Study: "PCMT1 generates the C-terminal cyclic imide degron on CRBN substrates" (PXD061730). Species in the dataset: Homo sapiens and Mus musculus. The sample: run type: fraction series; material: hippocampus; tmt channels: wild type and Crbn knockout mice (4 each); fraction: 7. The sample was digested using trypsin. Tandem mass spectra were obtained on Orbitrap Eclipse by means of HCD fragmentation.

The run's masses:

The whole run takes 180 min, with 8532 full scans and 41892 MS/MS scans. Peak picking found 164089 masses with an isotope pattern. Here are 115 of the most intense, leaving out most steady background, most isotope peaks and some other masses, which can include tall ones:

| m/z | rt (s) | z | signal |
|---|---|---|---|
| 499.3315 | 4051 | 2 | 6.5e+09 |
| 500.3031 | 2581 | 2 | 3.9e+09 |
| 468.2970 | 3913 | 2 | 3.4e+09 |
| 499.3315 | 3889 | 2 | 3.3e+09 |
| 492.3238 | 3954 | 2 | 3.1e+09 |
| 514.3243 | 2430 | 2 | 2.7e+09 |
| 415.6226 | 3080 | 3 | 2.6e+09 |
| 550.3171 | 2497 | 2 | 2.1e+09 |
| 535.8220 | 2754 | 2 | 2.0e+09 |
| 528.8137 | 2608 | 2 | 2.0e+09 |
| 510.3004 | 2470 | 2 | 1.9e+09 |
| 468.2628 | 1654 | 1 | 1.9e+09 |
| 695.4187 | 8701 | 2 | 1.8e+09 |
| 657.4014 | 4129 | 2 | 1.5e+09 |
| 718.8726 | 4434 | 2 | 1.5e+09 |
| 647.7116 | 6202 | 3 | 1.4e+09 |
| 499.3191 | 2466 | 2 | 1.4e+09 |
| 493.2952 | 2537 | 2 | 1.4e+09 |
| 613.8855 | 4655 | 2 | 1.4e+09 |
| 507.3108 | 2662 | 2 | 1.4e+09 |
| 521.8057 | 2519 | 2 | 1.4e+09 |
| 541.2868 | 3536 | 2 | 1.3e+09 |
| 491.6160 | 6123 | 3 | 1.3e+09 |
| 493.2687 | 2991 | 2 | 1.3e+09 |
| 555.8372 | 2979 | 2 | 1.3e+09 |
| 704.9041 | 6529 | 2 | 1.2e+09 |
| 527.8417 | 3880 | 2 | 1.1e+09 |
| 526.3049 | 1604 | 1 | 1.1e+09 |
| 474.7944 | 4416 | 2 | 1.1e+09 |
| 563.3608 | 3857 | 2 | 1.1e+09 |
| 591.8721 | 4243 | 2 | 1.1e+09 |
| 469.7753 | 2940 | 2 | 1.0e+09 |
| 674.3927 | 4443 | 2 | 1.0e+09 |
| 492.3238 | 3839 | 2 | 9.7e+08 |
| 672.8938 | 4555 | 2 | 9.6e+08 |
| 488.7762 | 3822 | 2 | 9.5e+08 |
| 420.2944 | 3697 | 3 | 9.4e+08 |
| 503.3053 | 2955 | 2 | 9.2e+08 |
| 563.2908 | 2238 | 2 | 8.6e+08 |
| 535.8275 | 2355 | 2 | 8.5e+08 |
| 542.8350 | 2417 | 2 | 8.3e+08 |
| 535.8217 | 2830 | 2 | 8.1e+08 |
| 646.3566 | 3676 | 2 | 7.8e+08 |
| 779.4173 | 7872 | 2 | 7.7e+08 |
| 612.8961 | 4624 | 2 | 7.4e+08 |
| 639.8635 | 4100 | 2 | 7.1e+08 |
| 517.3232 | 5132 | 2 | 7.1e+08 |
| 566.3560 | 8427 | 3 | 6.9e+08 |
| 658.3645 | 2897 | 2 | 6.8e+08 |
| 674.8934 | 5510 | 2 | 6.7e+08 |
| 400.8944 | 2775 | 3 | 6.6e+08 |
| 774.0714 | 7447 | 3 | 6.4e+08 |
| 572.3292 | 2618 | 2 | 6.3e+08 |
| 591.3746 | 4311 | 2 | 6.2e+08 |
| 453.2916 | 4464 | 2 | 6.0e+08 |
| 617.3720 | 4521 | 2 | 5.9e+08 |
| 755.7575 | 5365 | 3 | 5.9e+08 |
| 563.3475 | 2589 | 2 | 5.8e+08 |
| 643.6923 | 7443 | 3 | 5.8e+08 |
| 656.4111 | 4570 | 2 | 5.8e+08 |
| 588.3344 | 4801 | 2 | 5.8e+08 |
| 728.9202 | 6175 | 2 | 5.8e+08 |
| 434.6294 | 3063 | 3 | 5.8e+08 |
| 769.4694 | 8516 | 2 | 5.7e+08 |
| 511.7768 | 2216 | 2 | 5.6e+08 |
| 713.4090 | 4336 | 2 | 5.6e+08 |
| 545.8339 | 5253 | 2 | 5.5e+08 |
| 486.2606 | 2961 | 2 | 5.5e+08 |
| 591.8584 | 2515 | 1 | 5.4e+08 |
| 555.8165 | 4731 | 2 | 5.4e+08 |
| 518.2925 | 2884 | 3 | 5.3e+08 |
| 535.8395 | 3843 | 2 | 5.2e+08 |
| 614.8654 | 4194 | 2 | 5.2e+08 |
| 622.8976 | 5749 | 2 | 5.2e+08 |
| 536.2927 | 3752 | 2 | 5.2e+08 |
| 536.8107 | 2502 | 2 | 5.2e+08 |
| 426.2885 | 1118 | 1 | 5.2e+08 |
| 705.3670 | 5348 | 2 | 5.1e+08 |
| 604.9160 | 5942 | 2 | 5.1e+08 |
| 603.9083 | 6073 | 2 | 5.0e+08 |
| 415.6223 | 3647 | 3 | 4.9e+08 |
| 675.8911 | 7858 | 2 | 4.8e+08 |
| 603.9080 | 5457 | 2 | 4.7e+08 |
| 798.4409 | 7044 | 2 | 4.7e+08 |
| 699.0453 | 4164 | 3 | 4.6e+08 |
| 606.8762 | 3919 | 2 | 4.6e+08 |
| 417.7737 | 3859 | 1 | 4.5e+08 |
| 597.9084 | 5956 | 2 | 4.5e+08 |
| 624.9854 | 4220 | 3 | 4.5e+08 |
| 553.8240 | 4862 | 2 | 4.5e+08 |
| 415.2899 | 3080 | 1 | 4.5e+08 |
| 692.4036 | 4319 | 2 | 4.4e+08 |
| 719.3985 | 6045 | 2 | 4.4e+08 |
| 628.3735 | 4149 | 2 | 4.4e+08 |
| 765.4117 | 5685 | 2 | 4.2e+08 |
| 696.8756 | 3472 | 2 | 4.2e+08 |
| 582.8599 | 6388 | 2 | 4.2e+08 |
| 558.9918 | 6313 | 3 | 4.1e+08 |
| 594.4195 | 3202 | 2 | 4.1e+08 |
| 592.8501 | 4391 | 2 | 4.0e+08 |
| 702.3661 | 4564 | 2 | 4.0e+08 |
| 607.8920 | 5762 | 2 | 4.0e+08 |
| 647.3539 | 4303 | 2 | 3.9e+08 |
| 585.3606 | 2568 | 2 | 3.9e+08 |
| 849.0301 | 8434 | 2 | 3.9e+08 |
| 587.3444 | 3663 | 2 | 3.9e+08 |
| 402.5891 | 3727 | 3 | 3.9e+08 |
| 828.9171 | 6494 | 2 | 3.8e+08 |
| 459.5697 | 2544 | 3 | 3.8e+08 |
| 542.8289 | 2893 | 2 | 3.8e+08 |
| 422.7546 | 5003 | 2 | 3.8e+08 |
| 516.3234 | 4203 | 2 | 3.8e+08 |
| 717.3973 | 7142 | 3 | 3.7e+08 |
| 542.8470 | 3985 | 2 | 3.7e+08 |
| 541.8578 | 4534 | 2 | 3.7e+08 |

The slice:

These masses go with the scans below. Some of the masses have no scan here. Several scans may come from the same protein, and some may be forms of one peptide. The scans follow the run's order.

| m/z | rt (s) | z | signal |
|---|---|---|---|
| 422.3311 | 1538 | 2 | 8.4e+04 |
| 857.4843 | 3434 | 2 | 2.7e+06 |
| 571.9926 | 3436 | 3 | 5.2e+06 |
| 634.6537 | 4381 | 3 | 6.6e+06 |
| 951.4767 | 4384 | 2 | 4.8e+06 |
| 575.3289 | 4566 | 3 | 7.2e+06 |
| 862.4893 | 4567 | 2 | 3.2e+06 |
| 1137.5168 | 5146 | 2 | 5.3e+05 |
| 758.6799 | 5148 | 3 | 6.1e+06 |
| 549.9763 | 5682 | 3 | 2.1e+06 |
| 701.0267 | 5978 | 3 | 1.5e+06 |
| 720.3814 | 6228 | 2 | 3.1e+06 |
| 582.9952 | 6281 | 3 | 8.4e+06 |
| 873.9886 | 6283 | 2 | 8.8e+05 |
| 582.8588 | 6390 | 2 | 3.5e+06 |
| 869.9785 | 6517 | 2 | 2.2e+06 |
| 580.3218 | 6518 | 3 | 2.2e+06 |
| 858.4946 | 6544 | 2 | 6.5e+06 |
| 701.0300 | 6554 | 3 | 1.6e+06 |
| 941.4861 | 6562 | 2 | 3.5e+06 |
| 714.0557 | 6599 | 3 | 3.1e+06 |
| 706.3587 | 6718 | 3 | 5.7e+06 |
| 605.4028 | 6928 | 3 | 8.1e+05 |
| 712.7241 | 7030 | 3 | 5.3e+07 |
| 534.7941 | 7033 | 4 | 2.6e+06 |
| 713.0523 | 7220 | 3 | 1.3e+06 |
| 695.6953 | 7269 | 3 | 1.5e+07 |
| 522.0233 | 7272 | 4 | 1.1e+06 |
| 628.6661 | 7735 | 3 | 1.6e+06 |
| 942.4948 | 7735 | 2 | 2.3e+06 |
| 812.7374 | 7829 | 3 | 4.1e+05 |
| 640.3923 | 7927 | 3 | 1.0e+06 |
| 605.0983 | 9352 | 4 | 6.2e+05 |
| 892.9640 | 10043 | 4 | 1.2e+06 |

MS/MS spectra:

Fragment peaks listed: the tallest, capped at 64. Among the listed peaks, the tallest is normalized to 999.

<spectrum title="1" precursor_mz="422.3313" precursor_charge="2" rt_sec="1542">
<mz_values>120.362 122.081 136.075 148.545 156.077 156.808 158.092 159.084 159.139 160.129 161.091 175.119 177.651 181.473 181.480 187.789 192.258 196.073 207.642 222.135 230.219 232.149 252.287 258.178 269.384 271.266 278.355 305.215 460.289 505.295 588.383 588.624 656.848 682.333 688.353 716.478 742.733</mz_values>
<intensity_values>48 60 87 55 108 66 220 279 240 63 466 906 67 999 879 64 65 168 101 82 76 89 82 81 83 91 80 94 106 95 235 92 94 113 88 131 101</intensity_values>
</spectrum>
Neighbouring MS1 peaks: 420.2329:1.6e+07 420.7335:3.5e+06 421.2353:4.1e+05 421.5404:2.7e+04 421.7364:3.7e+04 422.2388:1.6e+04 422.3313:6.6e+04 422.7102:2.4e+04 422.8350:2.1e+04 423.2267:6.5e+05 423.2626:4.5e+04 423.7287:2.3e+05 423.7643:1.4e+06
Identified fragments: no ion series assigned
First choice: not identified

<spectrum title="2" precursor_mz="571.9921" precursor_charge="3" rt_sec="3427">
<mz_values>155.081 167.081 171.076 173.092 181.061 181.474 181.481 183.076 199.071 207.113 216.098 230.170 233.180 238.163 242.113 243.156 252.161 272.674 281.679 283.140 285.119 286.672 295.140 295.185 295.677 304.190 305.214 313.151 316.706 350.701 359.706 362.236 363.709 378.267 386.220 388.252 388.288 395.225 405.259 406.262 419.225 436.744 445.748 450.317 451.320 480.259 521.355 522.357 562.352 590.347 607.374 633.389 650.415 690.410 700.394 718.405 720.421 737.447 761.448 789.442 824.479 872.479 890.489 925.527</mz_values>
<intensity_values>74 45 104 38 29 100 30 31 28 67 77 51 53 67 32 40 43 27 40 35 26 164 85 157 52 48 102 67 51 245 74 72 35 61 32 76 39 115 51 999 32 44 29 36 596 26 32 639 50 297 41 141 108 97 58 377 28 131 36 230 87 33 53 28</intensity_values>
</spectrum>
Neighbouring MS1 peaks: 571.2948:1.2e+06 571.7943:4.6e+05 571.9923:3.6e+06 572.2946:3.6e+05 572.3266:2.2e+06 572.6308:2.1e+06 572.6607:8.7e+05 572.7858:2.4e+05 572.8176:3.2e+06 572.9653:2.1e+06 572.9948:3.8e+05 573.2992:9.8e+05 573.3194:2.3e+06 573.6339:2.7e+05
Identified fragments:
451.320,y1 +K[+304.2071]
522.357,y2 +A
650.415,y3 +Q
737.447,y4 +S
824.479,y5 +S
925.527,y6 +T
406.262,b1 +[+304.2071]-T
590.347,b3 +PS
718.405,b4 +Q
789.442,b5 +A
890.489,b6 +T
633.389,y3-NH3
720.421,y4-NH3
700.394,b4-H2O
872.479,b6-H2O
378.267,a1
562.352,a3
690.410,a4
761.448,a5
155.081,internal AT-H2O
173.092,internal AT
216.098,internal SQ
295.140,internal PSQ-H2O
313.151,internal PSQ
305.214,cleaved tag
First choice: [+304.2071]-TPSQATSSQAK[+304.2071] (0.99)
Source protein: Membrane-bound acylglycerophosphatidylinositol O-acyltransferase MBOAT7 (Mboat7, Q8CHK3)

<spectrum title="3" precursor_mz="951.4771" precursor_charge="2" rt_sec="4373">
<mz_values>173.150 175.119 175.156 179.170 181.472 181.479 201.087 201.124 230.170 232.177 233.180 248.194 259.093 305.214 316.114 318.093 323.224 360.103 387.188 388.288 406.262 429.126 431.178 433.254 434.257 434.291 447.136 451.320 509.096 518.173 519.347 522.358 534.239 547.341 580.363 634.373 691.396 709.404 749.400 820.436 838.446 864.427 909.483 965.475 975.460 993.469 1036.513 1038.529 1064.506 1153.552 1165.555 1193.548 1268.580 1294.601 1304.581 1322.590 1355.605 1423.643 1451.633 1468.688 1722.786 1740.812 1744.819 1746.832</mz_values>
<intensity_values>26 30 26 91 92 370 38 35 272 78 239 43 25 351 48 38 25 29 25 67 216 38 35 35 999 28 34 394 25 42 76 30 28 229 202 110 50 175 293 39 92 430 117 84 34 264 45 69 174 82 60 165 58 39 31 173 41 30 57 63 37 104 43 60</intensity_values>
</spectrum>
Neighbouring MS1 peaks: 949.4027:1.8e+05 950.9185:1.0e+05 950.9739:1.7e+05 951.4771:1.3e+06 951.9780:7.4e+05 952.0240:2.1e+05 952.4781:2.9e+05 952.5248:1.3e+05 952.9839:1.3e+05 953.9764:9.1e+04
Identified fragments:
451.320,y1 +K[+304.2071]
580.363,y2 +E
709.404,y3 +E
838.446,y4 +E
909.483,y5 +A
1038.529,y6 +E
1153.552,y7 +D
1268.580,y8 +D
1355.605,y9 +S
1468.688,y10 +I
434.257,b1 +[+304.2071]-E
547.341,b2 +I
634.373,b3 +S
749.400,b4 +D
864.427,b5 +D
993.469,b6 +E
1064.506,b7 +A
1193.548,b8 +E
1322.590,b9 +E
1451.633,b10 +E
434.291,y1-NH3
691.396,y3-H2O
820.436,y4-H2O
975.460,b6-H2O
1304.581,b9-H2O
406.262,a1
519.347,a2
965.475,a6
1036.513,a7
1165.555,a8
1294.601,a9
1423.643,a10
201.087,internal EA
201.124,internal IS
259.093,internal EE
316.114,internal DEA
318.093,internal SDD
360.103,internal DDE
431.178,internal ISDD
447.136,internal SDDE
305.214,cleaved tag
First choice: [+304.2071]-EISDDEAEEEK[+304.2071] (0.99)
Source protein: Heat shock protein HSP 90-beta (Hsp90ab1, P11499) (or a close relative)

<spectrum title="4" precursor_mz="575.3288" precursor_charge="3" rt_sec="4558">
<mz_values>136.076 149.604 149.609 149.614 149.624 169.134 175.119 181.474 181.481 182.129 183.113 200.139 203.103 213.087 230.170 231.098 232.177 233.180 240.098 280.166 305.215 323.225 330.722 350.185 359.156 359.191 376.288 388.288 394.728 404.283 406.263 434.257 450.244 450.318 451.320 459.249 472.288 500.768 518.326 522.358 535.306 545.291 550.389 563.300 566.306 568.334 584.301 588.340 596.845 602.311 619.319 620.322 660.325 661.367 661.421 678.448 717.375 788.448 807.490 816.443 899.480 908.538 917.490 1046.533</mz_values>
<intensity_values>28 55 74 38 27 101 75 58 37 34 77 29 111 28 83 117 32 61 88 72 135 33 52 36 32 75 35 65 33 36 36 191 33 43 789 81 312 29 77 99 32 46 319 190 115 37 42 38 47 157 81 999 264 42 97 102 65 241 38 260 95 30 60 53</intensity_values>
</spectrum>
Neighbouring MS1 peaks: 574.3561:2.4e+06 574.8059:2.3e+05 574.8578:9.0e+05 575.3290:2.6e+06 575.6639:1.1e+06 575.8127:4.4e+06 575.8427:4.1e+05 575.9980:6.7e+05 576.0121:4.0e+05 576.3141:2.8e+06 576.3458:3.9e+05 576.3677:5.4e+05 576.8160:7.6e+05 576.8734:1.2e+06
Identified fragments:
451.320,y1 +K[+304.2071]
550.389,y2 +V
678.448,y3 +Q
807.490,y4 +E
908.538,y5 +T
434.257,b1 +[+304.2071]-E
563.300,b2 +E
620.322,b3 +G
717.375,b4 +P
816.443,b5 +V
917.490,b6 +T
1046.533,b7 +E
661.421,y3-NH3
545.291,b2-H2O
602.311,b3-H2O
899.480,b6-H2O
406.263,a1
535.306,a2
788.448,a5
203.103,internal TE-CO
213.087,internal TE-H2O
231.098,internal TE
359.156,internal TEQ
305.215,cleaved tag
First choice: [+304.2071]-EEGPVTEQVK[+304.2071] (0.99)
Source protein: Ataxin-2-like protein (Atxn2l, Q7TQH0)

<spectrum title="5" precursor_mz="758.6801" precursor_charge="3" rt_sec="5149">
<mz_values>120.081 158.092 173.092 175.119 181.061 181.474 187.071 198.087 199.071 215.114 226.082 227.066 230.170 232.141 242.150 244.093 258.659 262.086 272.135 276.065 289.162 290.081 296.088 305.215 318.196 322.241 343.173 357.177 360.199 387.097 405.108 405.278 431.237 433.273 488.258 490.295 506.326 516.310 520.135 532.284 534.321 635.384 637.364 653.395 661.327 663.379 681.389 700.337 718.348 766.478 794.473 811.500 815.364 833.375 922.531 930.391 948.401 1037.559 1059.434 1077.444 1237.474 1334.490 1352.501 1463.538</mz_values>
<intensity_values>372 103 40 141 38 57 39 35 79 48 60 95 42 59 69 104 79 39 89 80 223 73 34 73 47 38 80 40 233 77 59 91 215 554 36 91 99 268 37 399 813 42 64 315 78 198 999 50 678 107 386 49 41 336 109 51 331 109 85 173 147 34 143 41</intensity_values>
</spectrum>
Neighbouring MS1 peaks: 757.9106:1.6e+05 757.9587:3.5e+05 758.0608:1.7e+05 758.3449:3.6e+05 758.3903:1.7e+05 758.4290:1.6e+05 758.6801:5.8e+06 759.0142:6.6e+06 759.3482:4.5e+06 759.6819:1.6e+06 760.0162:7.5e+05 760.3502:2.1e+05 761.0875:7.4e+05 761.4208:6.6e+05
Identified fragments:
175.119,y1 +R
232.141,y2 +G
289.162,y3 +G
360.199,y4 +A
431.237,y5 +A
532.284,y6 +T
661.327,y7 +E
718.348,y8 +G
833.375,y9 +D
948.401,y10 +D
1077.444,y11 +E
1237.474,y12 +C[+57.0215]
1352.501,y13 +D
433.273,b1 +[+304.2071]-Q
534.321,b2 +T
681.389,b3 +F
794.473,b4 +L
922.531,b5 +Q
1037.559,b6 +D
158.092,y1-NH3
215.114,y2-NH3
272.135,y3-NH3
343.173,y4-NH3
700.337,y8-H2O
815.364,y9-H2O
930.391,y10-H2O
1059.434,y11-H2O
1334.490,y13-H2O
1463.538,y14-NH3
516.310,b2-H2O
663.379,b3-H2O
405.278,a1
506.326,a2
653.395,a3
766.478,a4
173.092,internal TA
187.071,internal GE
242.150,internal LQ
244.093,internal QD
262.086,internal C[+57.0215]E-CO
276.065,internal DC[+57.0215]
290.081,internal C[+57.0215]E
357.177,internal LQD
387.097,internal DC[+57.0215]E-H2O
405.108,internal DC[+57.0215]E
520.135,internal DC[+57.0215]ED
120.081,imm. F
305.215,cleaved tag
First choice: [+304.2071]-QTFLQDC[+57.0215]EDDGETAAGGR (0.99)
Source protein: Protein IMPACT (Impact, O55091)

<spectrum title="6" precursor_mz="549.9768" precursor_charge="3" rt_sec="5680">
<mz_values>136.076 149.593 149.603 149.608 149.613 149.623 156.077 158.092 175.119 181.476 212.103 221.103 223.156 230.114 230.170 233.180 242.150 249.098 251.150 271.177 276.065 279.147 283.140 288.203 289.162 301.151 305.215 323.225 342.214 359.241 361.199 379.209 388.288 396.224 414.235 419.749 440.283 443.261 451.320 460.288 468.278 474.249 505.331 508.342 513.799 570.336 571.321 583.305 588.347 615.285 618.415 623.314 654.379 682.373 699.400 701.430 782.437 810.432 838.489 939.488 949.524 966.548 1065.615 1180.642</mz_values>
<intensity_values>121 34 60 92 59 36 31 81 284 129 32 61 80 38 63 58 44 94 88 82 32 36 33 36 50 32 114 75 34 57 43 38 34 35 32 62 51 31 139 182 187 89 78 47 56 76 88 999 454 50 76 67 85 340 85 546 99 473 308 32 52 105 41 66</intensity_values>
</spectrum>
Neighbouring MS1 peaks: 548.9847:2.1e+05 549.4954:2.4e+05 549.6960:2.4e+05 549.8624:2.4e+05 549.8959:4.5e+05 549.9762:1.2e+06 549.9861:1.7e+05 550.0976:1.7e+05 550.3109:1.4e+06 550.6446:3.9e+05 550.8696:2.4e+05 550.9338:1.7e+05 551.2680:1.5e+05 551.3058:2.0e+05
Identified fragments:
175.119,y1 +R
288.203,y2 +L
359.241,y3 +A
460.288,y4 +T
588.347,y5 +Q
701.430,y6 +L
838.489,y7 +H
419.749,y7^2
966.548,y8 +Q
1065.615,y9 +V
1180.642,y10 +D
468.278,b1 +[+304.2071]-Y
583.305,b2 +D
682.373,b3 +V
810.432,b4 +Q
474.249,b5^2 +H
158.092,y1-NH3
271.177,y2-NH3
342.214,y3-NH3
443.261,y4-NH3
570.336,y5-H2O
571.321,y5-NH3
949.524,y8-NH3
440.283,a1
654.379,a3
782.437,a4
212.103,internal QT-H2O
223.156,internal HL-CO
230.114,internal QT
242.150,internal LQ
251.150,internal HL
283.140,internal QTA-H2O
301.151,internal QTA
379.209,internal QHL
414.235,internal LQTA
136.076,imm. Y
305.215,cleaved tag
First choice: [+304.2071]-YDVQHLQTALR (0.99)
Source protein: Golgi SNAP receptor complex member 2 (Gosr2, O35166)

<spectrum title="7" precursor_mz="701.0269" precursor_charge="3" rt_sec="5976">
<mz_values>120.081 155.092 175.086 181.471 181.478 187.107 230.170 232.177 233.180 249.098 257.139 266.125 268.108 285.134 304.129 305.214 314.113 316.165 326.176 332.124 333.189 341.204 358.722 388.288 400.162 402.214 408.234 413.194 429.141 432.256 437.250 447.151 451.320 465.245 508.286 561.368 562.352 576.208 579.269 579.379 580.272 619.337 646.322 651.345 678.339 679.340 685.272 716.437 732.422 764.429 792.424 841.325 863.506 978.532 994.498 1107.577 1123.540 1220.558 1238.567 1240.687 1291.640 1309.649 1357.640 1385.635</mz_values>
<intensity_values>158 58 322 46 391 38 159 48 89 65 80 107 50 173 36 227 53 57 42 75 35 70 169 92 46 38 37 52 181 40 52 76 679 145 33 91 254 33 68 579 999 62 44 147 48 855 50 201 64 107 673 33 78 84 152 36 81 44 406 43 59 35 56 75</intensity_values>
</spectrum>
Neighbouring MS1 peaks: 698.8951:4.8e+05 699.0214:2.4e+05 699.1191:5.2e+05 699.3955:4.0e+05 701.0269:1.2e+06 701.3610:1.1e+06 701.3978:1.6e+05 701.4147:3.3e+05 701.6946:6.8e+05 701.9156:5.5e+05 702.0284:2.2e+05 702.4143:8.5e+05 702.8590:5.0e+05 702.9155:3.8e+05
Identified fragments:
451.320,y1 +K[+304.2071]
579.379,y2 +Q
716.437,y3 +H
358.722,y3^2
863.506,y4 +F
432.256,y4^2
978.532,y5 +D
1107.577,y6 +E
1309.649,y7 +W[+15.9949]
465.245,b1 +[+304.2071]-C[+57.0215]
580.272,b2 +D
679.340,b3 +V
792.424,b4 +L
994.498,b5 +W[+15.9949]
1123.540,b6 +E
1238.567,b7 +D
1385.635,b8 +F
561.368,y2-H2O
562.352,y2-NH3
1291.640,y7-H2O
646.322,y7-H2O^2
1220.558,b7-H2O
437.250,a1
651.345,a3
764.429,a4
1357.640,a8
257.139,internal FH-CO
266.125,internal HQ
285.134,internal FH
304.129,internal W[+15.9949]E-CO
314.113,internal W[+15.9949]E-H2O
316.165,internal LW[+15.9949]
332.124,internal W[+15.9949]E
400.162,internal DFH
413.194,internal FHQ
429.141,internal W[+15.9949]ED-H2O
447.151,internal W[+15.9949]ED
120.081,imm. F
305.214,cleaved tag
First choice: [+304.2071]-C[+57.0215]DVLW[+15.9949]EDFHQK[+304.2071] (0.90)
Source protein: Amphiphysin (Amph, Q7TQF7)

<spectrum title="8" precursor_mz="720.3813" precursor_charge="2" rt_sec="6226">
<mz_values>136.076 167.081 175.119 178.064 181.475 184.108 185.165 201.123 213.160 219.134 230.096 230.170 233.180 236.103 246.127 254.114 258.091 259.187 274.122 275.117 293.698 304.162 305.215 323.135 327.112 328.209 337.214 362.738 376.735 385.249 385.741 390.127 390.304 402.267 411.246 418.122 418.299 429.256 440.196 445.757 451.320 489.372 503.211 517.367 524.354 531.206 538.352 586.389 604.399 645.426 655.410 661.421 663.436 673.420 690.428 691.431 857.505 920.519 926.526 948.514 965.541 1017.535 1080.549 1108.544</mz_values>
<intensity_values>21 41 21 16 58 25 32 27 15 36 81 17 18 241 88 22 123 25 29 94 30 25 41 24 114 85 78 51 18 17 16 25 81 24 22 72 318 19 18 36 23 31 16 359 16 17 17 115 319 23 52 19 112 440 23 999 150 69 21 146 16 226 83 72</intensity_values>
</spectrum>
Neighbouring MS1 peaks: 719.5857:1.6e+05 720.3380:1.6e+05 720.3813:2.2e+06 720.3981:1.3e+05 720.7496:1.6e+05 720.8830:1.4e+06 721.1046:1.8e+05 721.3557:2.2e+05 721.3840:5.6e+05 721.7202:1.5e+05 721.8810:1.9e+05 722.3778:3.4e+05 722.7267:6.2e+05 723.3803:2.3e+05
Identified fragments:
219.134,y2 +VT
418.299,b1 +[+304.2071]-L
517.367,b2 +V
604.399,b3 +S
691.431,b4 +S
948.514,b6 +PC[+57.0215]
1108.544,b7 +C[+57.0215]
201.123,y2-H2O
586.389,b3-H2O
673.420,b4-H2O
390.304,a1
489.372,a2
663.436,a4
920.519,a6
1080.549,a7
185.165,internal IV-CO
213.160,internal IV
230.096,internal PC[+57.0215]-CO
246.127,internal C[+57.0215]I-CO
258.091,internal PC[+57.0215]
274.122,internal C[+57.0215]I
418.122,internal PC[+57.0215]C[+57.0215]
531.206,internal PC[+57.0215]C[+57.0215]I
305.215,cleaved tag
First choice: [+304.2071]-LVSSPC[+57.0215]C[+57.0215]IVT (0.99)
Source protein: Heat shock protein HSP 90-beta (Hsp90ab1, P11499) (or a close relative)

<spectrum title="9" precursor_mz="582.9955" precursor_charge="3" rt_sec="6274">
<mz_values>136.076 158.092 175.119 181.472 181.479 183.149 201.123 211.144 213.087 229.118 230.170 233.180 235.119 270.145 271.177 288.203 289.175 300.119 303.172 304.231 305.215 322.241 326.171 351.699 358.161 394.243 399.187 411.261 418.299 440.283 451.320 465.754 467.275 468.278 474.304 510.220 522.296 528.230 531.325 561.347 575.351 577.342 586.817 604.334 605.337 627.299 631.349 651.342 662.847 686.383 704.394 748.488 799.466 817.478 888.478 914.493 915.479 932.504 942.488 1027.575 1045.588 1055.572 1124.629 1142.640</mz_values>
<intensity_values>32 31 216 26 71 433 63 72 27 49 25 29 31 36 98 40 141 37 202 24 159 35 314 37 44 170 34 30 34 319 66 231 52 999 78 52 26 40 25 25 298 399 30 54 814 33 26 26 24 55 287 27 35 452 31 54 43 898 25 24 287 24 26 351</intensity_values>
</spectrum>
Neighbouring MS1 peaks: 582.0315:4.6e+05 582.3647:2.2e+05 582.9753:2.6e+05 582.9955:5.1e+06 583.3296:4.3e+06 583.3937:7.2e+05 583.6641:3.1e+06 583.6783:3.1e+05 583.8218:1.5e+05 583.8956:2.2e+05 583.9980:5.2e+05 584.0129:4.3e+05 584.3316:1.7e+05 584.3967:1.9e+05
Identified fragments:
175.119,y1 +R
288.203,y2 +I
474.304,y4 +SV
575.351,y5 +T
704.394,y6 +E
817.478,y7 +I
932.504,y8 +D
1045.588,y9 +I
1142.640,y10 +P
468.278,b1 +[+304.2071]-Y
605.337,b2 +H
303.172,b2^2
351.699,b3^2 +P
465.754,b5^2 +ID
522.296,b6^2 +I
586.817,b7^2 +E
158.092,y1-NH3
271.177,y2-NH3
686.383,y6-H2O
799.466,y7-H2O
914.493,y8-H2O
915.479,y8-NH3
1027.575,y9-H2O
1124.629,y10-H2O
631.349,y11-H2O^2
440.283,a1
577.342,a2
183.149,internal PI-CO
201.123,internal ID-CO
211.144,internal PI
229.118,internal ID
235.119,internal HP
326.171,internal PID
358.161,internal DIE
136.076,imm. Y
305.215,cleaved tag
First choice: [+304.2071]-YHPIDIETSVIR (0.99)
Source protein: Disco-interacting protein 2 homolog A (Dip2a, Q8BWT5) (or a close relative)

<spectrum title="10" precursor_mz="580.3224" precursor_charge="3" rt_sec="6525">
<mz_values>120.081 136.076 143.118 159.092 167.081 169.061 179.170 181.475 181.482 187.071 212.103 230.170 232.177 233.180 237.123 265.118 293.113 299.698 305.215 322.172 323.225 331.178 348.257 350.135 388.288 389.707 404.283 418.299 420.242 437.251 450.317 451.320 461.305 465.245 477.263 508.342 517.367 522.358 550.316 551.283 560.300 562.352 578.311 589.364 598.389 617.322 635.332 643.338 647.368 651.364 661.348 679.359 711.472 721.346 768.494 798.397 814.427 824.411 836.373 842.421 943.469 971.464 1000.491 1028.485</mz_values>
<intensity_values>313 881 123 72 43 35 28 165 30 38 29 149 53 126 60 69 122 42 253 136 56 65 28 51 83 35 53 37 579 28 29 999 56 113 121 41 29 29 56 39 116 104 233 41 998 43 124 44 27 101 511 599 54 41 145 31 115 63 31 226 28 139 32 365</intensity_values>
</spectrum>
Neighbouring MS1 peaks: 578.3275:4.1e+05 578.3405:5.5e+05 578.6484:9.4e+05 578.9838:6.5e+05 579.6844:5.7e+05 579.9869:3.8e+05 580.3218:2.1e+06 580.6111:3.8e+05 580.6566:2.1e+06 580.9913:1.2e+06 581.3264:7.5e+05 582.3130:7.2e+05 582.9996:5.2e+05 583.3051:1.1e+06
Identified fragments:
451.320,y1 +K[+304.2071]
598.389,y2 +F
299.698,y2^2
711.472,y3 +I
768.494,y4 +G
420.242,b1 +[+304.2071]-N[+0.9840]
477.263,b2 +G
578.311,b3 +T
679.359,b4 +T
842.421,b5 +Y
971.464,b6 +E
1028.485,b7 +G
560.300,b3-H2O
661.348,b4-H2O
824.411,b5-H2O
550.316,a3
651.364,a4
814.427,a5
943.469,a6
1000.491,a7
169.061,internal EG-H2O
187.071,internal EG
237.123,internal TY-CO
265.118,internal TY
293.113,internal YE
350.135,internal YEG
120.081,imm. F
136.076,imm. Y
305.215,cleaved tag
First choice: [+304.2071]-N[+0.9840]GTTYEGIFK[+304.2071] (0.99)
Source protein: Ataxin-2-like protein (Atxn2l, Q7TQH0)

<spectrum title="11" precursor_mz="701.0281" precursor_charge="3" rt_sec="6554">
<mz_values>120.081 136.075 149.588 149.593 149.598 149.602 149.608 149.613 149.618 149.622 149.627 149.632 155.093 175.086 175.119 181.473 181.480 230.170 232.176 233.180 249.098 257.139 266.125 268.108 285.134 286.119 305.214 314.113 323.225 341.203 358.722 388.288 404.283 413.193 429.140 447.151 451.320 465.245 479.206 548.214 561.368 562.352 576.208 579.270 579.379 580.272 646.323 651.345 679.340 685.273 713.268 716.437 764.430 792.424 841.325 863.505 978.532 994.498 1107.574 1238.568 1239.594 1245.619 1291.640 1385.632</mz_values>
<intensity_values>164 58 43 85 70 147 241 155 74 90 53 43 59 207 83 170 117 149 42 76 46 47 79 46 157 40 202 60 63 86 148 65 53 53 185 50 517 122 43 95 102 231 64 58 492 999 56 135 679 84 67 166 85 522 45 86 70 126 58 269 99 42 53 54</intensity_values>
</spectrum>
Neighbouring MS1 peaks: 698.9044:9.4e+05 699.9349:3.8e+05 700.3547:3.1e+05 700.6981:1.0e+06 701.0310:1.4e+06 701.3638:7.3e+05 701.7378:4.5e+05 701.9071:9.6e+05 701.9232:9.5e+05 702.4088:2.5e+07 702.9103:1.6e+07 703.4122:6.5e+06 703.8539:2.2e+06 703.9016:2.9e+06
The same precursor as scan 7, but 10 min later. Recurring here: scan 7's b8, y1, y2, y3, y3^2, y4, y5 and y6.
Identified fragments:
451.320,y1 +K[+304.2071]
579.379,y2 +Q
716.437,y3 +H
358.722,y3^2
863.505,y4 +F
978.532,y5 +D
1107.574,y6 +E
465.245,b1 +[+304.2071]-C[+57.0215]
580.272,b2 +D
679.340,b3 +V
792.424,b4 +L
994.498,b5 +W[+15.9949]
1238.568,b7 +ED
1385.632,b8 +F
561.368,y2-H2O
562.352,y2-NH3
1291.640,y7-H2O
646.323,y7-H2O^2
651.345,a3
764.430,a4
257.139,internal FH-CO
266.125,internal HQ
285.134,internal FH
413.193,internal FHQ
429.140,internal W[+15.9949]ED-H2O
447.151,internal W[+15.9949]ED
120.081,imm. F
305.214,cleaved tag
First choice: [+304.2071]-C[+57.0215]DVLW[+15.9949]EDFHQK[+304.2071] (0.90)
Source protein: Amphiphysin (Amph, Q7TQF7)

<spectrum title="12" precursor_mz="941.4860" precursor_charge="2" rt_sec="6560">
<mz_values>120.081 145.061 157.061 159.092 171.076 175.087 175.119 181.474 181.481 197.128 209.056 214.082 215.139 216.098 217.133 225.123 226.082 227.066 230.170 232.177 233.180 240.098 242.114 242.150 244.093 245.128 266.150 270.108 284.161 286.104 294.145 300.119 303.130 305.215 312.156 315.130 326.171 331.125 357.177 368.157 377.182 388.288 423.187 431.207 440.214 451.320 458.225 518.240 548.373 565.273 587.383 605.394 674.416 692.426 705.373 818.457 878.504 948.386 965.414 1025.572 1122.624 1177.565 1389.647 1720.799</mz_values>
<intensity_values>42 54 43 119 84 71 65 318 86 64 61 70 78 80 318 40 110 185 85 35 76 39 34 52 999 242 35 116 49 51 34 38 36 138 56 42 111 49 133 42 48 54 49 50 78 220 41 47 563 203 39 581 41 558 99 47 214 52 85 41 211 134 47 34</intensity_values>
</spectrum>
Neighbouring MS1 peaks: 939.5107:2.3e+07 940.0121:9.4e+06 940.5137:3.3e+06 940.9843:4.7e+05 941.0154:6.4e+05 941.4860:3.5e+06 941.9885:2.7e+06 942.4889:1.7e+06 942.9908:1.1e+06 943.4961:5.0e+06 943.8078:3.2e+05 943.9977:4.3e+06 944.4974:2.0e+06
Identified fragments: no ion series assigned
First choice: none found

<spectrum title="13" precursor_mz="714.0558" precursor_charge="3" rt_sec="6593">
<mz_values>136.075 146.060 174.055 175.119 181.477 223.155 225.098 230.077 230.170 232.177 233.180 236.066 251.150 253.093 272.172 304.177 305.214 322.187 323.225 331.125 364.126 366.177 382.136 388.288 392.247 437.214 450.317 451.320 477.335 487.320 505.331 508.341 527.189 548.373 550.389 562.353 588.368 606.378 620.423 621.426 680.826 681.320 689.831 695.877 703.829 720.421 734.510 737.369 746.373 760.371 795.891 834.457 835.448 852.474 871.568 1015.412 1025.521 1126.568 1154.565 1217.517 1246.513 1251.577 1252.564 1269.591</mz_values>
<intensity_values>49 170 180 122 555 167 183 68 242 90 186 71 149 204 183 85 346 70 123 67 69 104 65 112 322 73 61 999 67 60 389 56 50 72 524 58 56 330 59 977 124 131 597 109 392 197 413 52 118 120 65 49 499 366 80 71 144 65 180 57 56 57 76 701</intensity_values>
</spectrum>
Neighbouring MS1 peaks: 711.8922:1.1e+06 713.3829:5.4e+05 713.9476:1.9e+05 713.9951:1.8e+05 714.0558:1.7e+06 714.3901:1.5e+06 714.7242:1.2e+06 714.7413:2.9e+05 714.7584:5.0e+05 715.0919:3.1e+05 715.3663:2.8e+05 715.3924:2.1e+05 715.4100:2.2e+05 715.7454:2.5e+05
Identified fragments:
451.320,y1 +K[+304.2071]
550.389,y2 +V
621.426,y3 +A
734.510,y4 +L
871.568,y5 +H
392.247,b1 +[+304.2071]-S
505.331,b2 +L
606.378,b3 +T
720.421,b4 +N
835.448,b5 +D
1025.521,b6 +W[+3.9949]
1154.565,b7 +E
1269.591,b8 +D
703.829,b9^2 +H
760.371,b10^2 +L
795.891,b11^2 +A
487.320,b2-H2O
588.368,b3-H2O
1251.577,b8-H2O
1252.564,b8-NH3
477.335,a2
1126.568,a7
223.155,internal HL-CO
225.098,internal DH-CO
230.077,internal ND
251.150,internal HL
253.093,internal DH
322.187,internal HLA
331.125,internal TND
364.126,internal EDH-H2O
366.177,internal DHL
382.136,internal EDH
437.214,internal DHLA
305.214,cleaved tag
First choice: [+304.2071]-SLTNDW[+3.9949]EDHLAVK[+304.2071] (0.90)
Source protein: Heat shock protein HSP 90-beta (Hsp90ab1, P11499) (or a close relative)

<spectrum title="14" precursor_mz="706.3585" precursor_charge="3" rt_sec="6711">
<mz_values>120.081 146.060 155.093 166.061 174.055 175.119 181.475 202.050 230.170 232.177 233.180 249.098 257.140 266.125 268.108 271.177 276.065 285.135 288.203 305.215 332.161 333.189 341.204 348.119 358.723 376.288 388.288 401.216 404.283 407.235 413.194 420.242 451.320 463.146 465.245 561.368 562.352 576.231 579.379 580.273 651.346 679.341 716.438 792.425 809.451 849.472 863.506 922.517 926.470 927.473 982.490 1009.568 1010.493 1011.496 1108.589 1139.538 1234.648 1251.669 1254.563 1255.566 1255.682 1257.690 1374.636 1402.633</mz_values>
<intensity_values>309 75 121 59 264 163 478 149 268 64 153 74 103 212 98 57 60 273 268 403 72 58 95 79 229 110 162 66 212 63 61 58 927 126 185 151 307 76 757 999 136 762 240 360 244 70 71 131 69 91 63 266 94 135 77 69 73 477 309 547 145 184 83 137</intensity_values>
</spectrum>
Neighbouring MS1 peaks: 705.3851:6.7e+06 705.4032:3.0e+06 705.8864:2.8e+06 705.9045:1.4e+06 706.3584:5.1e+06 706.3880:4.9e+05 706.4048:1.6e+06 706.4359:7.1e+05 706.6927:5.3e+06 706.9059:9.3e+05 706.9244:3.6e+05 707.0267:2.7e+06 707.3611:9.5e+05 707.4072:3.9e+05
Relative to scan 11, the neutral mass is about 15.99 Da heavier. Recurring here: scan 11's b2, b3, b4, y1, y2, y3, y3^2 and y4. Shifted by that mass: scan 11's b5 to 1010.493, b7 to 1254.563.
Identified fragments:
451.320,y1 +K[+304.2071]
579.379,y2 +Q
716.438,y3 +H
358.723,y3^2
863.506,y4 +F
465.245,b1 +[+304.2071]-C[+57.0215]
580.273,b2 +D
679.341,b3 +V
792.425,b4 +L
1010.493,b5 +W[+31.9898]
1139.538,b6 +E
1254.563,b7 +D
561.368,y2-H2O
562.352,y2-NH3
651.346,a3
257.140,internal FH-CO
266.125,internal HQ
285.135,internal FH
332.161,internal LW[+31.9898]
348.119,internal W[+31.9898]E
413.194,internal FHQ
463.146,internal W[+31.9898]ED
576.231,internal LW[+31.9898]ED
120.081,imm. F
305.215,cleaved tag
First choice: [+304.2071]-C[+57.0215]DVLW[+31.9898]EDFHQK[+304.2071] (0.90)
Source protein: Amphiphysin (Amph, Q7TQF7)

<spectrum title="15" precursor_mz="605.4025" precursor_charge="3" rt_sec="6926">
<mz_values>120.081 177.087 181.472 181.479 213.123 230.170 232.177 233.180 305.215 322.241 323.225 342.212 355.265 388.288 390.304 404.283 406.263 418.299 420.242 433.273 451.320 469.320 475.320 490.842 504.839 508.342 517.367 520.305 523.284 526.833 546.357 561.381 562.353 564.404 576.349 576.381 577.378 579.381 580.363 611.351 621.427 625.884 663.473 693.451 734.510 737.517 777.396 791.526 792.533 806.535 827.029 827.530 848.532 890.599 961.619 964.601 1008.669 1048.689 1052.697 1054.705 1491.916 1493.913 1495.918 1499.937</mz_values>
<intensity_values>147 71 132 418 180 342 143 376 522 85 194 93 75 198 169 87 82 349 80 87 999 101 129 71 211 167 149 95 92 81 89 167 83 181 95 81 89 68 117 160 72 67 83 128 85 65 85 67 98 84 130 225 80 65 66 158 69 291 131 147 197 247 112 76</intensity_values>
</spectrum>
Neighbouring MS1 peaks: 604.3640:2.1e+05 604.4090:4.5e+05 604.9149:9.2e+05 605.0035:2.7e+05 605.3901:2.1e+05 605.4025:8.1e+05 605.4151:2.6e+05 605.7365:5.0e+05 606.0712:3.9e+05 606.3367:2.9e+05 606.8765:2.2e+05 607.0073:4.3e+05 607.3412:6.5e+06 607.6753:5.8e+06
Identified fragments:
451.320,y1 +K[+304.2071]
580.363,y2 +E
693.451,y3 +I
806.535,y4 +I
964.601,y6 +SA
737.517,b1 +[+304.2071]-K[+304.2071]
469.320,b3^2 +IS
1008.669,b4 +A
504.839,b4^2
561.381,b5^2 +I
562.353,y2-H2O
305.215,cleaved tag
First choice: [+304.2071]-K[+304.2071]ISAIIEK[+304.2071] (0.99)
Source protein: Protein Red (Ik, Q9Z1M8)

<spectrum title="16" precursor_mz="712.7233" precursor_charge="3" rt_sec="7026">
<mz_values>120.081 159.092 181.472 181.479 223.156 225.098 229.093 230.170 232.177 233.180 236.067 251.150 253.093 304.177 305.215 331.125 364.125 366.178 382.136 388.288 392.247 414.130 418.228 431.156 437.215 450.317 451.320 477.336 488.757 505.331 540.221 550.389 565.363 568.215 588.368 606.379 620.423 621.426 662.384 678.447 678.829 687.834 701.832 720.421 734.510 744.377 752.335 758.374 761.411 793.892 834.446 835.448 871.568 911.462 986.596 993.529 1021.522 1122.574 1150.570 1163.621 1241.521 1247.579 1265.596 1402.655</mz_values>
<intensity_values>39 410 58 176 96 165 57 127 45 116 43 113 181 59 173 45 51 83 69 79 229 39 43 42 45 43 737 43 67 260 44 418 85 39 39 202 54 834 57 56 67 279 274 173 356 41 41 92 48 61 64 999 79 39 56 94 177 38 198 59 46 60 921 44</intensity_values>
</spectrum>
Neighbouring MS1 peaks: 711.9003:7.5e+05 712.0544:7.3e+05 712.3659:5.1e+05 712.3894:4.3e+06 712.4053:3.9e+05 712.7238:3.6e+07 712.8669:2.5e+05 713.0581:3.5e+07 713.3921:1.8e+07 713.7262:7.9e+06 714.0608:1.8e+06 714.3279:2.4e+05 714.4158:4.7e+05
Relative to scan 13, the neutral mass is about 4.00 Da lighter. Shared peaks include scan 13's b3, b4, b5, y1, y2, y3, y4 and y5. Moved by the same mass, divided by the ion's charge: that scan's b6 to 1021.522, b7 to 1150.570, b8 to 1265.596, b9^2 to 701.832, b10^2 to 758.374.
Identified fragments:
451.320,y1 +K[+304.2071]
550.389,y2 +V
621.426,y3 +A
734.510,y4 +L
871.568,y5 +H
986.596,y6 +D
392.247,b1 +[+304.2071]-S
505.331,b2 +L
606.379,b3 +T
720.421,b4 +N
835.448,b5 +D
1021.522,b6 +W
1150.570,b7 +E
1265.596,b8 +D
1402.655,b9 +H
701.832,b9^2
758.374,b10^2 +L
793.892,b11^2 +A
588.368,b3-H2O
1247.579,b8-H2O
477.336,a2
993.529,a6
1122.574,a7
223.156,internal HL-CO
225.098,internal DH-CO
251.150,internal HL
253.093,internal DH
331.125,internal TND
364.125,internal EDH-H2O
366.178,internal DHL
382.136,internal EDH
431.156,internal DWE
437.215,internal DHLA
568.215,internal WEDH
159.092,imm. W
305.215,cleaved tag
First choice: [+304.2071]-SLTNDWEDHLAVK[+304.2071] (0.99)
Source protein: Heat shock protein HSP 90-beta (Hsp90ab1, P11499) (or a close relative)

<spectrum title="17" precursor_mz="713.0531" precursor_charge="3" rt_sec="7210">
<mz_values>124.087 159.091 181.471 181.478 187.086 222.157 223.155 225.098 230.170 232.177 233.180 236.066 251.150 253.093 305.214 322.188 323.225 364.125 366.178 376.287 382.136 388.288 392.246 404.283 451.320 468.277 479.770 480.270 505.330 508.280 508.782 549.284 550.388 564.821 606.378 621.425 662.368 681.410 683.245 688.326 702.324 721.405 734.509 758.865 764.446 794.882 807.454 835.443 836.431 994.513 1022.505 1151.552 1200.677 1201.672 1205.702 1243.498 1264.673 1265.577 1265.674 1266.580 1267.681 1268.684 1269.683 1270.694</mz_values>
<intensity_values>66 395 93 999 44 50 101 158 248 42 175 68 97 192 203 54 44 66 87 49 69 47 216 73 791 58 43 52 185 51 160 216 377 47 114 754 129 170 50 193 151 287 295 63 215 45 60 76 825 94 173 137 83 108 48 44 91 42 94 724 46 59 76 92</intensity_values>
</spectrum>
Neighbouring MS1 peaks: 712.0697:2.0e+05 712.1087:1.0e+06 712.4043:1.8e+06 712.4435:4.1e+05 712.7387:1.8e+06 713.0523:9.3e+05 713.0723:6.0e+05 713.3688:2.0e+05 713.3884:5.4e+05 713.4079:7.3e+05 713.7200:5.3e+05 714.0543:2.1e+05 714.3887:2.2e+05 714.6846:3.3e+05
Relative to scan 16, this peptide measures about 0.99 Da heavier. The peaks in common include scan 16's b1, b2, b3, y1, y2, y3 and y4. Moved by the same mass: scan 16's b4 to 721.405, b5 to 836.431, b6 to 1022.505, b7 to 1151.552, b8 to 1266.580.
Identified fragments:
451.320,y1 +K[+304.2071]
550.388,y2 +V
621.425,y3 +A
734.509,y4 +L
392.246,b1 +[+304.2071]-S
505.330,b2 +L
606.378,b3 +T
721.405,b4 +N[+0.9840]
836.431,b5 +D
1022.505,b6 +W
1151.552,b7 +E
1266.580,b8 +D
702.324,b9^2 +H
758.865,b10^2 +L
994.513,a6
223.155,internal HL-CO
225.098,internal DH-CO
251.150,internal HL
253.093,internal DH
322.188,internal HLA
364.125,internal EDH-H2O
366.178,internal DHL
382.136,internal EDH
159.091,imm. W
305.214,cleaved tag
First choice: [+304.2071]-SLTN[+0.9840]DWEDHLAVK[+304.2071] (0.99)
Source protein: Heat shock protein HSP 90-beta (Hsp90ab1, P11499) (or a close relative)

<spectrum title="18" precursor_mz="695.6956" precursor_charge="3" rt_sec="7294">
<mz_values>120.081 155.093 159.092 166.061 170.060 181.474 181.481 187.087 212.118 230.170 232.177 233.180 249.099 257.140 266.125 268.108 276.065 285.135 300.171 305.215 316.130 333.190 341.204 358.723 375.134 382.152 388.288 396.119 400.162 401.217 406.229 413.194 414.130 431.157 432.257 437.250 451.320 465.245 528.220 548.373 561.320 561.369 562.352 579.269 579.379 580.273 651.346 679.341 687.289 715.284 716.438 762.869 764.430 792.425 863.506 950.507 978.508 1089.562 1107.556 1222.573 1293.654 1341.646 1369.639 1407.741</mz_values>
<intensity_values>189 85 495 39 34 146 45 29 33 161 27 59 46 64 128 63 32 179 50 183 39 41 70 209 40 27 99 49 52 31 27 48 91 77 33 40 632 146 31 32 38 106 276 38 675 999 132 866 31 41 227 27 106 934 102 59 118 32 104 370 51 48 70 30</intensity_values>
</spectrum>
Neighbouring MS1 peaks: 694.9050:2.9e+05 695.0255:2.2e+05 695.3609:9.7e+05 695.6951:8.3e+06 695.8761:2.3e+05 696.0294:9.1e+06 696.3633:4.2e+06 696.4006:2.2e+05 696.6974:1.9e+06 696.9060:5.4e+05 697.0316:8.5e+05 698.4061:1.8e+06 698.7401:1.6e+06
Relative to scan 7, this peptide measures about 15.99 Da lighter. The peaks in common include that scan's b3, b4, y1, y2, y3, y3^2, y4 and y4^2. Shifted by that mass: scan 7's b5 to 978.508, b6 to 1107.556, b7 to 1222.573, b8 to 1369.639, y7 to 1293.654.
Identified fragments:
451.320,y1 +K[+304.2071]
579.379,y2 +Q
716.438,y3 +H
358.723,y3^2
863.506,y4 +F
432.257,y4^2
1293.654,y7 +WED
465.245,b1 +[+304.2071]-C[+57.0215]
580.273,b2 +D
679.341,b3 +V
792.425,b4 +L
978.508,b5 +W
1107.556,b6 +E
1222.573,b7 +D
1369.639,b8 +F
561.369,y2-H2O
562.352,y2-NH3
1089.562,y6-H2O
437.250,a1
651.346,a3
764.430,a4
950.507,a5
1341.646,a8
257.140,internal FH-CO
266.125,internal HQ
285.135,internal FH
300.171,internal LW
316.130,internal WE
400.162,internal DFH
413.194,internal FHQ
431.157,internal WED
528.220,internal DFHQ
120.081,imm. F
159.092,imm. W
305.215,cleaved tag
First choice: [+304.2071]-C[+57.0215]DVLWEDFHQK[+304.2071] (0.99)
Source protein: Amphiphysin (Amph, Q7TQF7)

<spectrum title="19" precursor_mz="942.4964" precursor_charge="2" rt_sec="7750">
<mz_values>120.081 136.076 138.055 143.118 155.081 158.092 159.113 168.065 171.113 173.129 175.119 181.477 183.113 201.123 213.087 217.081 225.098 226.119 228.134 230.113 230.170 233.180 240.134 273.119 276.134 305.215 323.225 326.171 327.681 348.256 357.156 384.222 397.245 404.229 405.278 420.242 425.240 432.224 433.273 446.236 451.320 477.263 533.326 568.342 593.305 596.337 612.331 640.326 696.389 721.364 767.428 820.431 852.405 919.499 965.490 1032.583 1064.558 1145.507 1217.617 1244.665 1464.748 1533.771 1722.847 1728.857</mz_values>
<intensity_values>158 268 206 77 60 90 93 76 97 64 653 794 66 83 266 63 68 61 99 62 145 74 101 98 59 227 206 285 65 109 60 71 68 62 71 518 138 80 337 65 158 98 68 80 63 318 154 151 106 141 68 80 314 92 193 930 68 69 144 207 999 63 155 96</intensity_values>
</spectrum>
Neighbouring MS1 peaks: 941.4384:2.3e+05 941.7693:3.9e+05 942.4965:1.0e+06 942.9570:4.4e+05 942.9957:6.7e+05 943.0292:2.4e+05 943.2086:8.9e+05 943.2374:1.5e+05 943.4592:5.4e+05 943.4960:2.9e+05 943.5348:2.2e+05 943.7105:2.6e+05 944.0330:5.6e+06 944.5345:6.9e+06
Identified fragments:
175.119,y1 +R
446.236,y4 +GVD
593.305,y5 +F
721.364,y7 +GA
820.431,y8 +V
919.499,y9 +V
1032.583,y10 +L
1244.665,y12 +PD
1464.748,y14 +GY
420.242,b1 +[+304.2071]-N[+0.9840]
477.263,b2 +G
640.326,b3 +Y
852.405,b5 +PD
965.490,b6 +L
1064.558,b7 +V
158.092,y1-NH3
273.119,y2-NH3
612.331,a3
213.087,internal PD
228.134,internal VGA
276.134,internal GAF
326.171,internal PDL
425.240,internal PDLV
120.081,imm. F
136.076,imm. Y
305.215,cleaved tag
First choice: [+304.2071]-N[+0.9840]GYPDLVVGAFGVDR (0.99)
Source protein: Integrin alpha-V (Itgav, P43406)

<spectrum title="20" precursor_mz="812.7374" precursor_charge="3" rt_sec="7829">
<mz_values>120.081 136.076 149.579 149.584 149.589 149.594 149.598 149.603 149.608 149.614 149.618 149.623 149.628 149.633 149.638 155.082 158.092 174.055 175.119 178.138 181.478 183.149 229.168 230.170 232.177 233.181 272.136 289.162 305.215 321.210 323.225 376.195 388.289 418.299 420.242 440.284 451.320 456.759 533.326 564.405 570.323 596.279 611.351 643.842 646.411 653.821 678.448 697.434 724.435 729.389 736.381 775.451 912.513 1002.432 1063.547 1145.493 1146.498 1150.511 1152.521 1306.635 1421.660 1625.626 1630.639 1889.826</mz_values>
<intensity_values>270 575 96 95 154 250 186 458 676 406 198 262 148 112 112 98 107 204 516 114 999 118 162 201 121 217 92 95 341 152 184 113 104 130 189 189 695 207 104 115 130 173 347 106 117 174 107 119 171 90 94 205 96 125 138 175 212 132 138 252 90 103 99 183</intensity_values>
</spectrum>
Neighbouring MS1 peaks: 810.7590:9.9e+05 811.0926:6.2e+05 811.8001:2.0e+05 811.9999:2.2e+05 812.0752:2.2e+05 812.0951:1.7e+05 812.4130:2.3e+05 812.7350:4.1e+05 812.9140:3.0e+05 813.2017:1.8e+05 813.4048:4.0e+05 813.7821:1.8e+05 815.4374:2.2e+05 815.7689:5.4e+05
Identified fragments: no ion series assigned
First choice: unidentified

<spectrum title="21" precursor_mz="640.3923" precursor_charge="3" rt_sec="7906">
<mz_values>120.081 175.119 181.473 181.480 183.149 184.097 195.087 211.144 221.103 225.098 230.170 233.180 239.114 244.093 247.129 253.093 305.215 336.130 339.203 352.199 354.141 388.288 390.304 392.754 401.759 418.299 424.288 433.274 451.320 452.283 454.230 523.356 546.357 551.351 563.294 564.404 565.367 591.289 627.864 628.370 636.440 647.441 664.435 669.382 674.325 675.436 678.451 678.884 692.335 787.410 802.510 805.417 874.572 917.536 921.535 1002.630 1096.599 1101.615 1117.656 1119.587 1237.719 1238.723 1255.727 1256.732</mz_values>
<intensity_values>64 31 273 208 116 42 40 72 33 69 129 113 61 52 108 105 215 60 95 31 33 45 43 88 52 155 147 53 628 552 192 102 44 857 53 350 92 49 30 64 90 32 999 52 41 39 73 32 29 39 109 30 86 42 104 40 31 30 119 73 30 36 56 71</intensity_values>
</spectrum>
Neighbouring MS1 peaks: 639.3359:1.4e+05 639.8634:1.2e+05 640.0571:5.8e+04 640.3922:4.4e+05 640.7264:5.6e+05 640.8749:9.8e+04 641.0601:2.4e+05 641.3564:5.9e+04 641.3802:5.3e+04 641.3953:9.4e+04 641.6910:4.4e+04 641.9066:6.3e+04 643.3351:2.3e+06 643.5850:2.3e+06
Identified fragments:
451.320,y1 +K[+304.2071]
564.404,y2 +I
802.510,y4 +HT
401.759,y4^2
917.536,y5 +D
1255.727,y8 +PLQ
628.370,y8^2
452.283,b1 +[+304.2071]-F
551.351,b2 +V
664.435,b3 +L
874.572,b5 +PL
1002.630,b6 +Q
1117.656,b7 +D
627.864,b8^2 +H
647.441,y3-H2O
392.754,y4-H2O^2
1237.719,y8-H2O
669.382,b9-H2O^2
424.288,a1
523.356,a2
636.440,a3
183.149,internal LP-CO
211.144,internal LP
221.103,internal HT-H2O
225.098,internal DH-CO
239.114,internal HT
244.093,internal QD
253.093,internal DH
336.130,internal DHT-H2O
339.203,internal PLQ
352.199,internal HTI
354.141,internal DHT
454.230,internal PLQD
591.289,internal PLQDH
692.335,internal PLQDHT
120.081,imm. F
305.215,cleaved tag
1238.723,y8-H2O 13C
1256.732,y8 13C
First choice: [+304.2071]-FVLPLQDHTIK[+304.2071] (0.99)
Source protein: Coatomer subunit beta (Copb1, Q9JIF7)

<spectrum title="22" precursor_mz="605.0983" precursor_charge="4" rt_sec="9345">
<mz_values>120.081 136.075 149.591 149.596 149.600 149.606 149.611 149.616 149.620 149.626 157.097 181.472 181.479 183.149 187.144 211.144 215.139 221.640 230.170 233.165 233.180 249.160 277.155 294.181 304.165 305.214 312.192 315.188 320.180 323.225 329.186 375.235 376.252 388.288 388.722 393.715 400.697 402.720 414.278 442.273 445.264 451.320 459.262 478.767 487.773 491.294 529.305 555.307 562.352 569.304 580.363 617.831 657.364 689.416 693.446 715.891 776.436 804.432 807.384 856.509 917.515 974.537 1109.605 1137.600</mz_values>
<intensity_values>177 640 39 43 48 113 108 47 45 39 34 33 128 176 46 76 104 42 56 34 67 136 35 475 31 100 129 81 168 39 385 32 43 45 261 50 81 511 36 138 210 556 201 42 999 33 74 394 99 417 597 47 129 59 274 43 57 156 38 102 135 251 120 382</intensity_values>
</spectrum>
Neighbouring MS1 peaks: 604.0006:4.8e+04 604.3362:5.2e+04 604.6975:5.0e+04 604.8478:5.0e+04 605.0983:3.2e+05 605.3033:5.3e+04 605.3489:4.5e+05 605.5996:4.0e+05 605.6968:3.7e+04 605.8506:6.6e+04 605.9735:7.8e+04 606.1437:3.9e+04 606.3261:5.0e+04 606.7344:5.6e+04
Identified fragments:
451.320,y1 +K[+304.2071]
580.363,y2 +E
693.446,y3 +L
856.509,y4 +Y
442.273,b1 +[+304.2071]-H
221.640,b1^2
529.305,b2 +S
657.364,b3 +Q
329.186,b3^2
804.432,b4 +F
402.720,b4^2
917.515,b5 +I
459.262,b5^2
974.537,b6 +G
487.773,b6^2
1137.600,b7 +Y
569.304,b7^2
617.831,b8^2 +P
562.352,y2-H2O
320.180,b3-H2O^2
393.715,b4-H2O^2
478.767,b6-H2O^2
715.891,b10-H2O^2
414.278,a1
776.436,a4
1109.605,a7
183.149,internal PI-CO
187.144,internal IT-CO
211.144,internal PI
215.139,internal IT
249.160,internal LY-CO
277.155,internal LY
294.181,internal PIT-H2O
312.192,internal PIT
120.081,imm. F
136.075,imm. Y
305.214,cleaved tag
First choice: [+304.2071]-HSQFIGYPITLYLEK[+304.2071] (0.60); or [+304.2071]-HSQFLGYPITLYLEK[+304.2071] (0.40)
Source protein: Heat shock protein HSP 90-beta (Hsp90ab1, P11499) (or a close relative)

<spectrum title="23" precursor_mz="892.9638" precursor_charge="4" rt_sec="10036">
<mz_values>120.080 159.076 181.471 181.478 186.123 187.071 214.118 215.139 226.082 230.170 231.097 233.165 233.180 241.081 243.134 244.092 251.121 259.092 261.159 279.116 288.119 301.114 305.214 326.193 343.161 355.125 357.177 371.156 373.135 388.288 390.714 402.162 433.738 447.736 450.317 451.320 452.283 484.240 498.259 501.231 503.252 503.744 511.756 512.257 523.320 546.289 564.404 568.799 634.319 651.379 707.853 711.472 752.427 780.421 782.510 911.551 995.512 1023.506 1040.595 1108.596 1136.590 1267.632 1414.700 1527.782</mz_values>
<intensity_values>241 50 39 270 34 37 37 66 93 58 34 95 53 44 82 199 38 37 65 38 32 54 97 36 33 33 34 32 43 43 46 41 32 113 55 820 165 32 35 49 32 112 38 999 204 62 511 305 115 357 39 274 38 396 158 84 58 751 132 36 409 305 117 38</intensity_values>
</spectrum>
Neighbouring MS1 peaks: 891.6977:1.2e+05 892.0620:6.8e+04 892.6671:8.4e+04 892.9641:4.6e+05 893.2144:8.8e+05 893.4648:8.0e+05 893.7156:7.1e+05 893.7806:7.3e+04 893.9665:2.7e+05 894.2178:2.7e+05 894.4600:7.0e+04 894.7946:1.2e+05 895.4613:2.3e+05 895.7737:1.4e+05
Identified fragments:
451.320,y1 +K[+304.2071]
564.404,y2 +L
711.472,y3 +F
782.510,y4 +A
911.551,y5 +E
1040.595,y6 +E
452.283,b1 +[+304.2071]-F
523.320,b2 +A
651.379,b3 +Q
780.421,b4 +E
1023.506,b6 +NE
1136.590,b7 +L
1267.632,b8 +M
1414.700,b9 +F
1527.782,b10 +L
752.427,a4
995.512,a6
1108.596,a7
159.076,internal SA
186.123,internal NV-CO
187.071,internal GE
214.118,internal NV
215.139,internal LT
226.082,internal EN-H2O
231.097,internal ET
233.165,internal FL-CO
241.081,internal EE-H2O
243.134,internal EL
244.092,internal EN
251.121,internal MF-CO
259.092,internal EE
261.159,internal FL
279.116,internal MF
288.119,internal TGE
301.114,internal GEN
343.161,internal ENV
355.125,internal ENE-H2O
357.177,internal NEL
373.135,internal ENE
402.162,internal TGEN
120.080,imm. F
305.214,cleaved tag
First choice: [+304.2071]-FAQENELMFLETSALTGENVEEAFLK[+304.2071] (0.99)
Source protein: Ras-related protein Rab-4B (Rab4b, Q91ZR1)

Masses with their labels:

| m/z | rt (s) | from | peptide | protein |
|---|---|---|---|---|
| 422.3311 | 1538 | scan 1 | unknown | - |
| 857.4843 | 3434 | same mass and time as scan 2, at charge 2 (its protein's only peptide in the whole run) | [+304.2071]-TPSQATSSQAK[+304.2071] | Mboat7 (rests on one peptide) |
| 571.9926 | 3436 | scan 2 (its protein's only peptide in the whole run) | [+304.2071]-TPSQATSSQAK[+304.2071] | Mboat7 (rests on one peptide) |
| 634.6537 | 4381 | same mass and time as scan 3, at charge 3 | [+304.2071]-EISDDEAEEEK[+304.2071] | Hsp90ab1 (or a close relative) |
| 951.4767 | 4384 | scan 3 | [+304.2071]-EISDDEAEEEK[+304.2071] | Hsp90ab1 (or a close relative) |
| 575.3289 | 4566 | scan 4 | [+304.2071]-EEGPVTEQVK[+304.2071] | Atxn2l |
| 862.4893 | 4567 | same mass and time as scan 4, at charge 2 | [+304.2071]-EEGPVTEQVK[+304.2071] | Atxn2l |
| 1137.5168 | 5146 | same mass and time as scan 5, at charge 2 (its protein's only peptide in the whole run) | [+304.2071]-QTFLQDC[+57.0215]EDDGETAAGGR | Impact (rests on one peptide) |
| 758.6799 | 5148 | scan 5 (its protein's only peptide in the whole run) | [+304.2071]-QTFLQDC[+57.0215]EDDGETAAGGR | Impact (rests on one peptide) |
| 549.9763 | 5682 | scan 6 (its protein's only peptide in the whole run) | [+304.2071]-YDVQHLQTALR | Gosr2 (rests on one peptide) |
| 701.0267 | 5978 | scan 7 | [+304.2071]-C[+57.0215]DVLW[+15.9949]EDFHQK[+304.2071] | Amph |
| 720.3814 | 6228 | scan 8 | [+304.2071]-LVSSPC[+57.0215]C[+57.0215]IVT | Hsp90ab1 (or a close relative) |
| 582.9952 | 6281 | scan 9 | [+304.2071]-YHPIDIETSVIR | Dip2a (or a close relative) |
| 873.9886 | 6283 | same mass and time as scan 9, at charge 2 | [+304.2071]-YHPIDIETSVIR | Dip2a (or a close relative) |
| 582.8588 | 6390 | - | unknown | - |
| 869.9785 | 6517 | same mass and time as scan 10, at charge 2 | [+304.2071]-N[+0.9840]GTTYEGIFK[+304.2071] | Atxn2l |
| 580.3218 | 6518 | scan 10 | [+304.2071]-N[+0.9840]GTTYEGIFK[+304.2071] | Atxn2l |
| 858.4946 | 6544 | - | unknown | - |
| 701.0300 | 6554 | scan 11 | [+304.2071]-C[+57.0215]DVLW[+15.9949]EDFHQK[+304.2071] | Amph |
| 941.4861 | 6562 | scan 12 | unknown | - |
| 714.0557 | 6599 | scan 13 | [+304.2071]-SLTNDW[+3.9949]EDHLAVK[+304.2071] | Hsp90ab1 (or a close relative) |
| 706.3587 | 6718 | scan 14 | [+304.2071]-C[+57.0215]DVLW[+31.9898]EDFHQK[+304.2071] | Amph |
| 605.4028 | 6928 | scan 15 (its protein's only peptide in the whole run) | [+304.2071]-K[+304.2071]ISAIIEK[+304.2071] | Ik (rests on one peptide) |
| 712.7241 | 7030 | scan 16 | [+304.2071]-SLTNDWEDHLAVK[+304.2071] | Hsp90ab1 (or a close relative) |
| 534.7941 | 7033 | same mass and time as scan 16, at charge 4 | [+304.2071]-SLTNDWEDHLAVK[+304.2071] | Hsp90ab1 (or a close relative) |
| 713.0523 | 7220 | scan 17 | [+304.2071]-SLTN[+0.9840]DWEDHLAVK[+304.2071] | Hsp90ab1 (or a close relative) |
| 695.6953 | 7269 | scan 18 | [+304.2071]-C[+57.0215]DVLWEDFHQK[+304.2071] | Amph |
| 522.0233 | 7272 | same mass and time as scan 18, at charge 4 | [+304.2071]-C[+57.0215]DVLWEDFHQK[+304.2071] | Amph |
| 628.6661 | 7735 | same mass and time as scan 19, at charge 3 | [+304.2071]-N[+0.9840]GYPDLVVGAFGVDR | Itgav |
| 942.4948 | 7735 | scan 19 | [+304.2071]-N[+0.9840]GYPDLVVGAFGVDR | Itgav |
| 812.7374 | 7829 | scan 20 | unknown | - |
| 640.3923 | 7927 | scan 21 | [+304.2071]-FVLPLQDHTIK[+304.2071] | Copb1 |
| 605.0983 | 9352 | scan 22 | [+304.2071]-HSQFIGYPITLYLEK[+304.2071] (I or L uncertain) | Hsp90ab1 (or a close relative) |
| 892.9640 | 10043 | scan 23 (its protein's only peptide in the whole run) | [+304.2071]-FAQENELMFLETSALTGENVEEAFLK[+304.2071] | Rab4b (rests on one peptide) |

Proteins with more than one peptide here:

- Scans 3, 8, 13, 16, 17 and 22: 4 peptides of Heat shock protein HSP 90-beta (Hsp90ab1, P11499). These scans cover residues 205-219, 224-234, 307-319 and 584-593 of its 724 residues. Each could also come from a close relative.
- Scans 4 and 10: 2 peptides of Ataxin-2-like protein (Atxn2l, Q7TQH0). These scans cover residues 139-148 and 649-658 of its 1049 residues.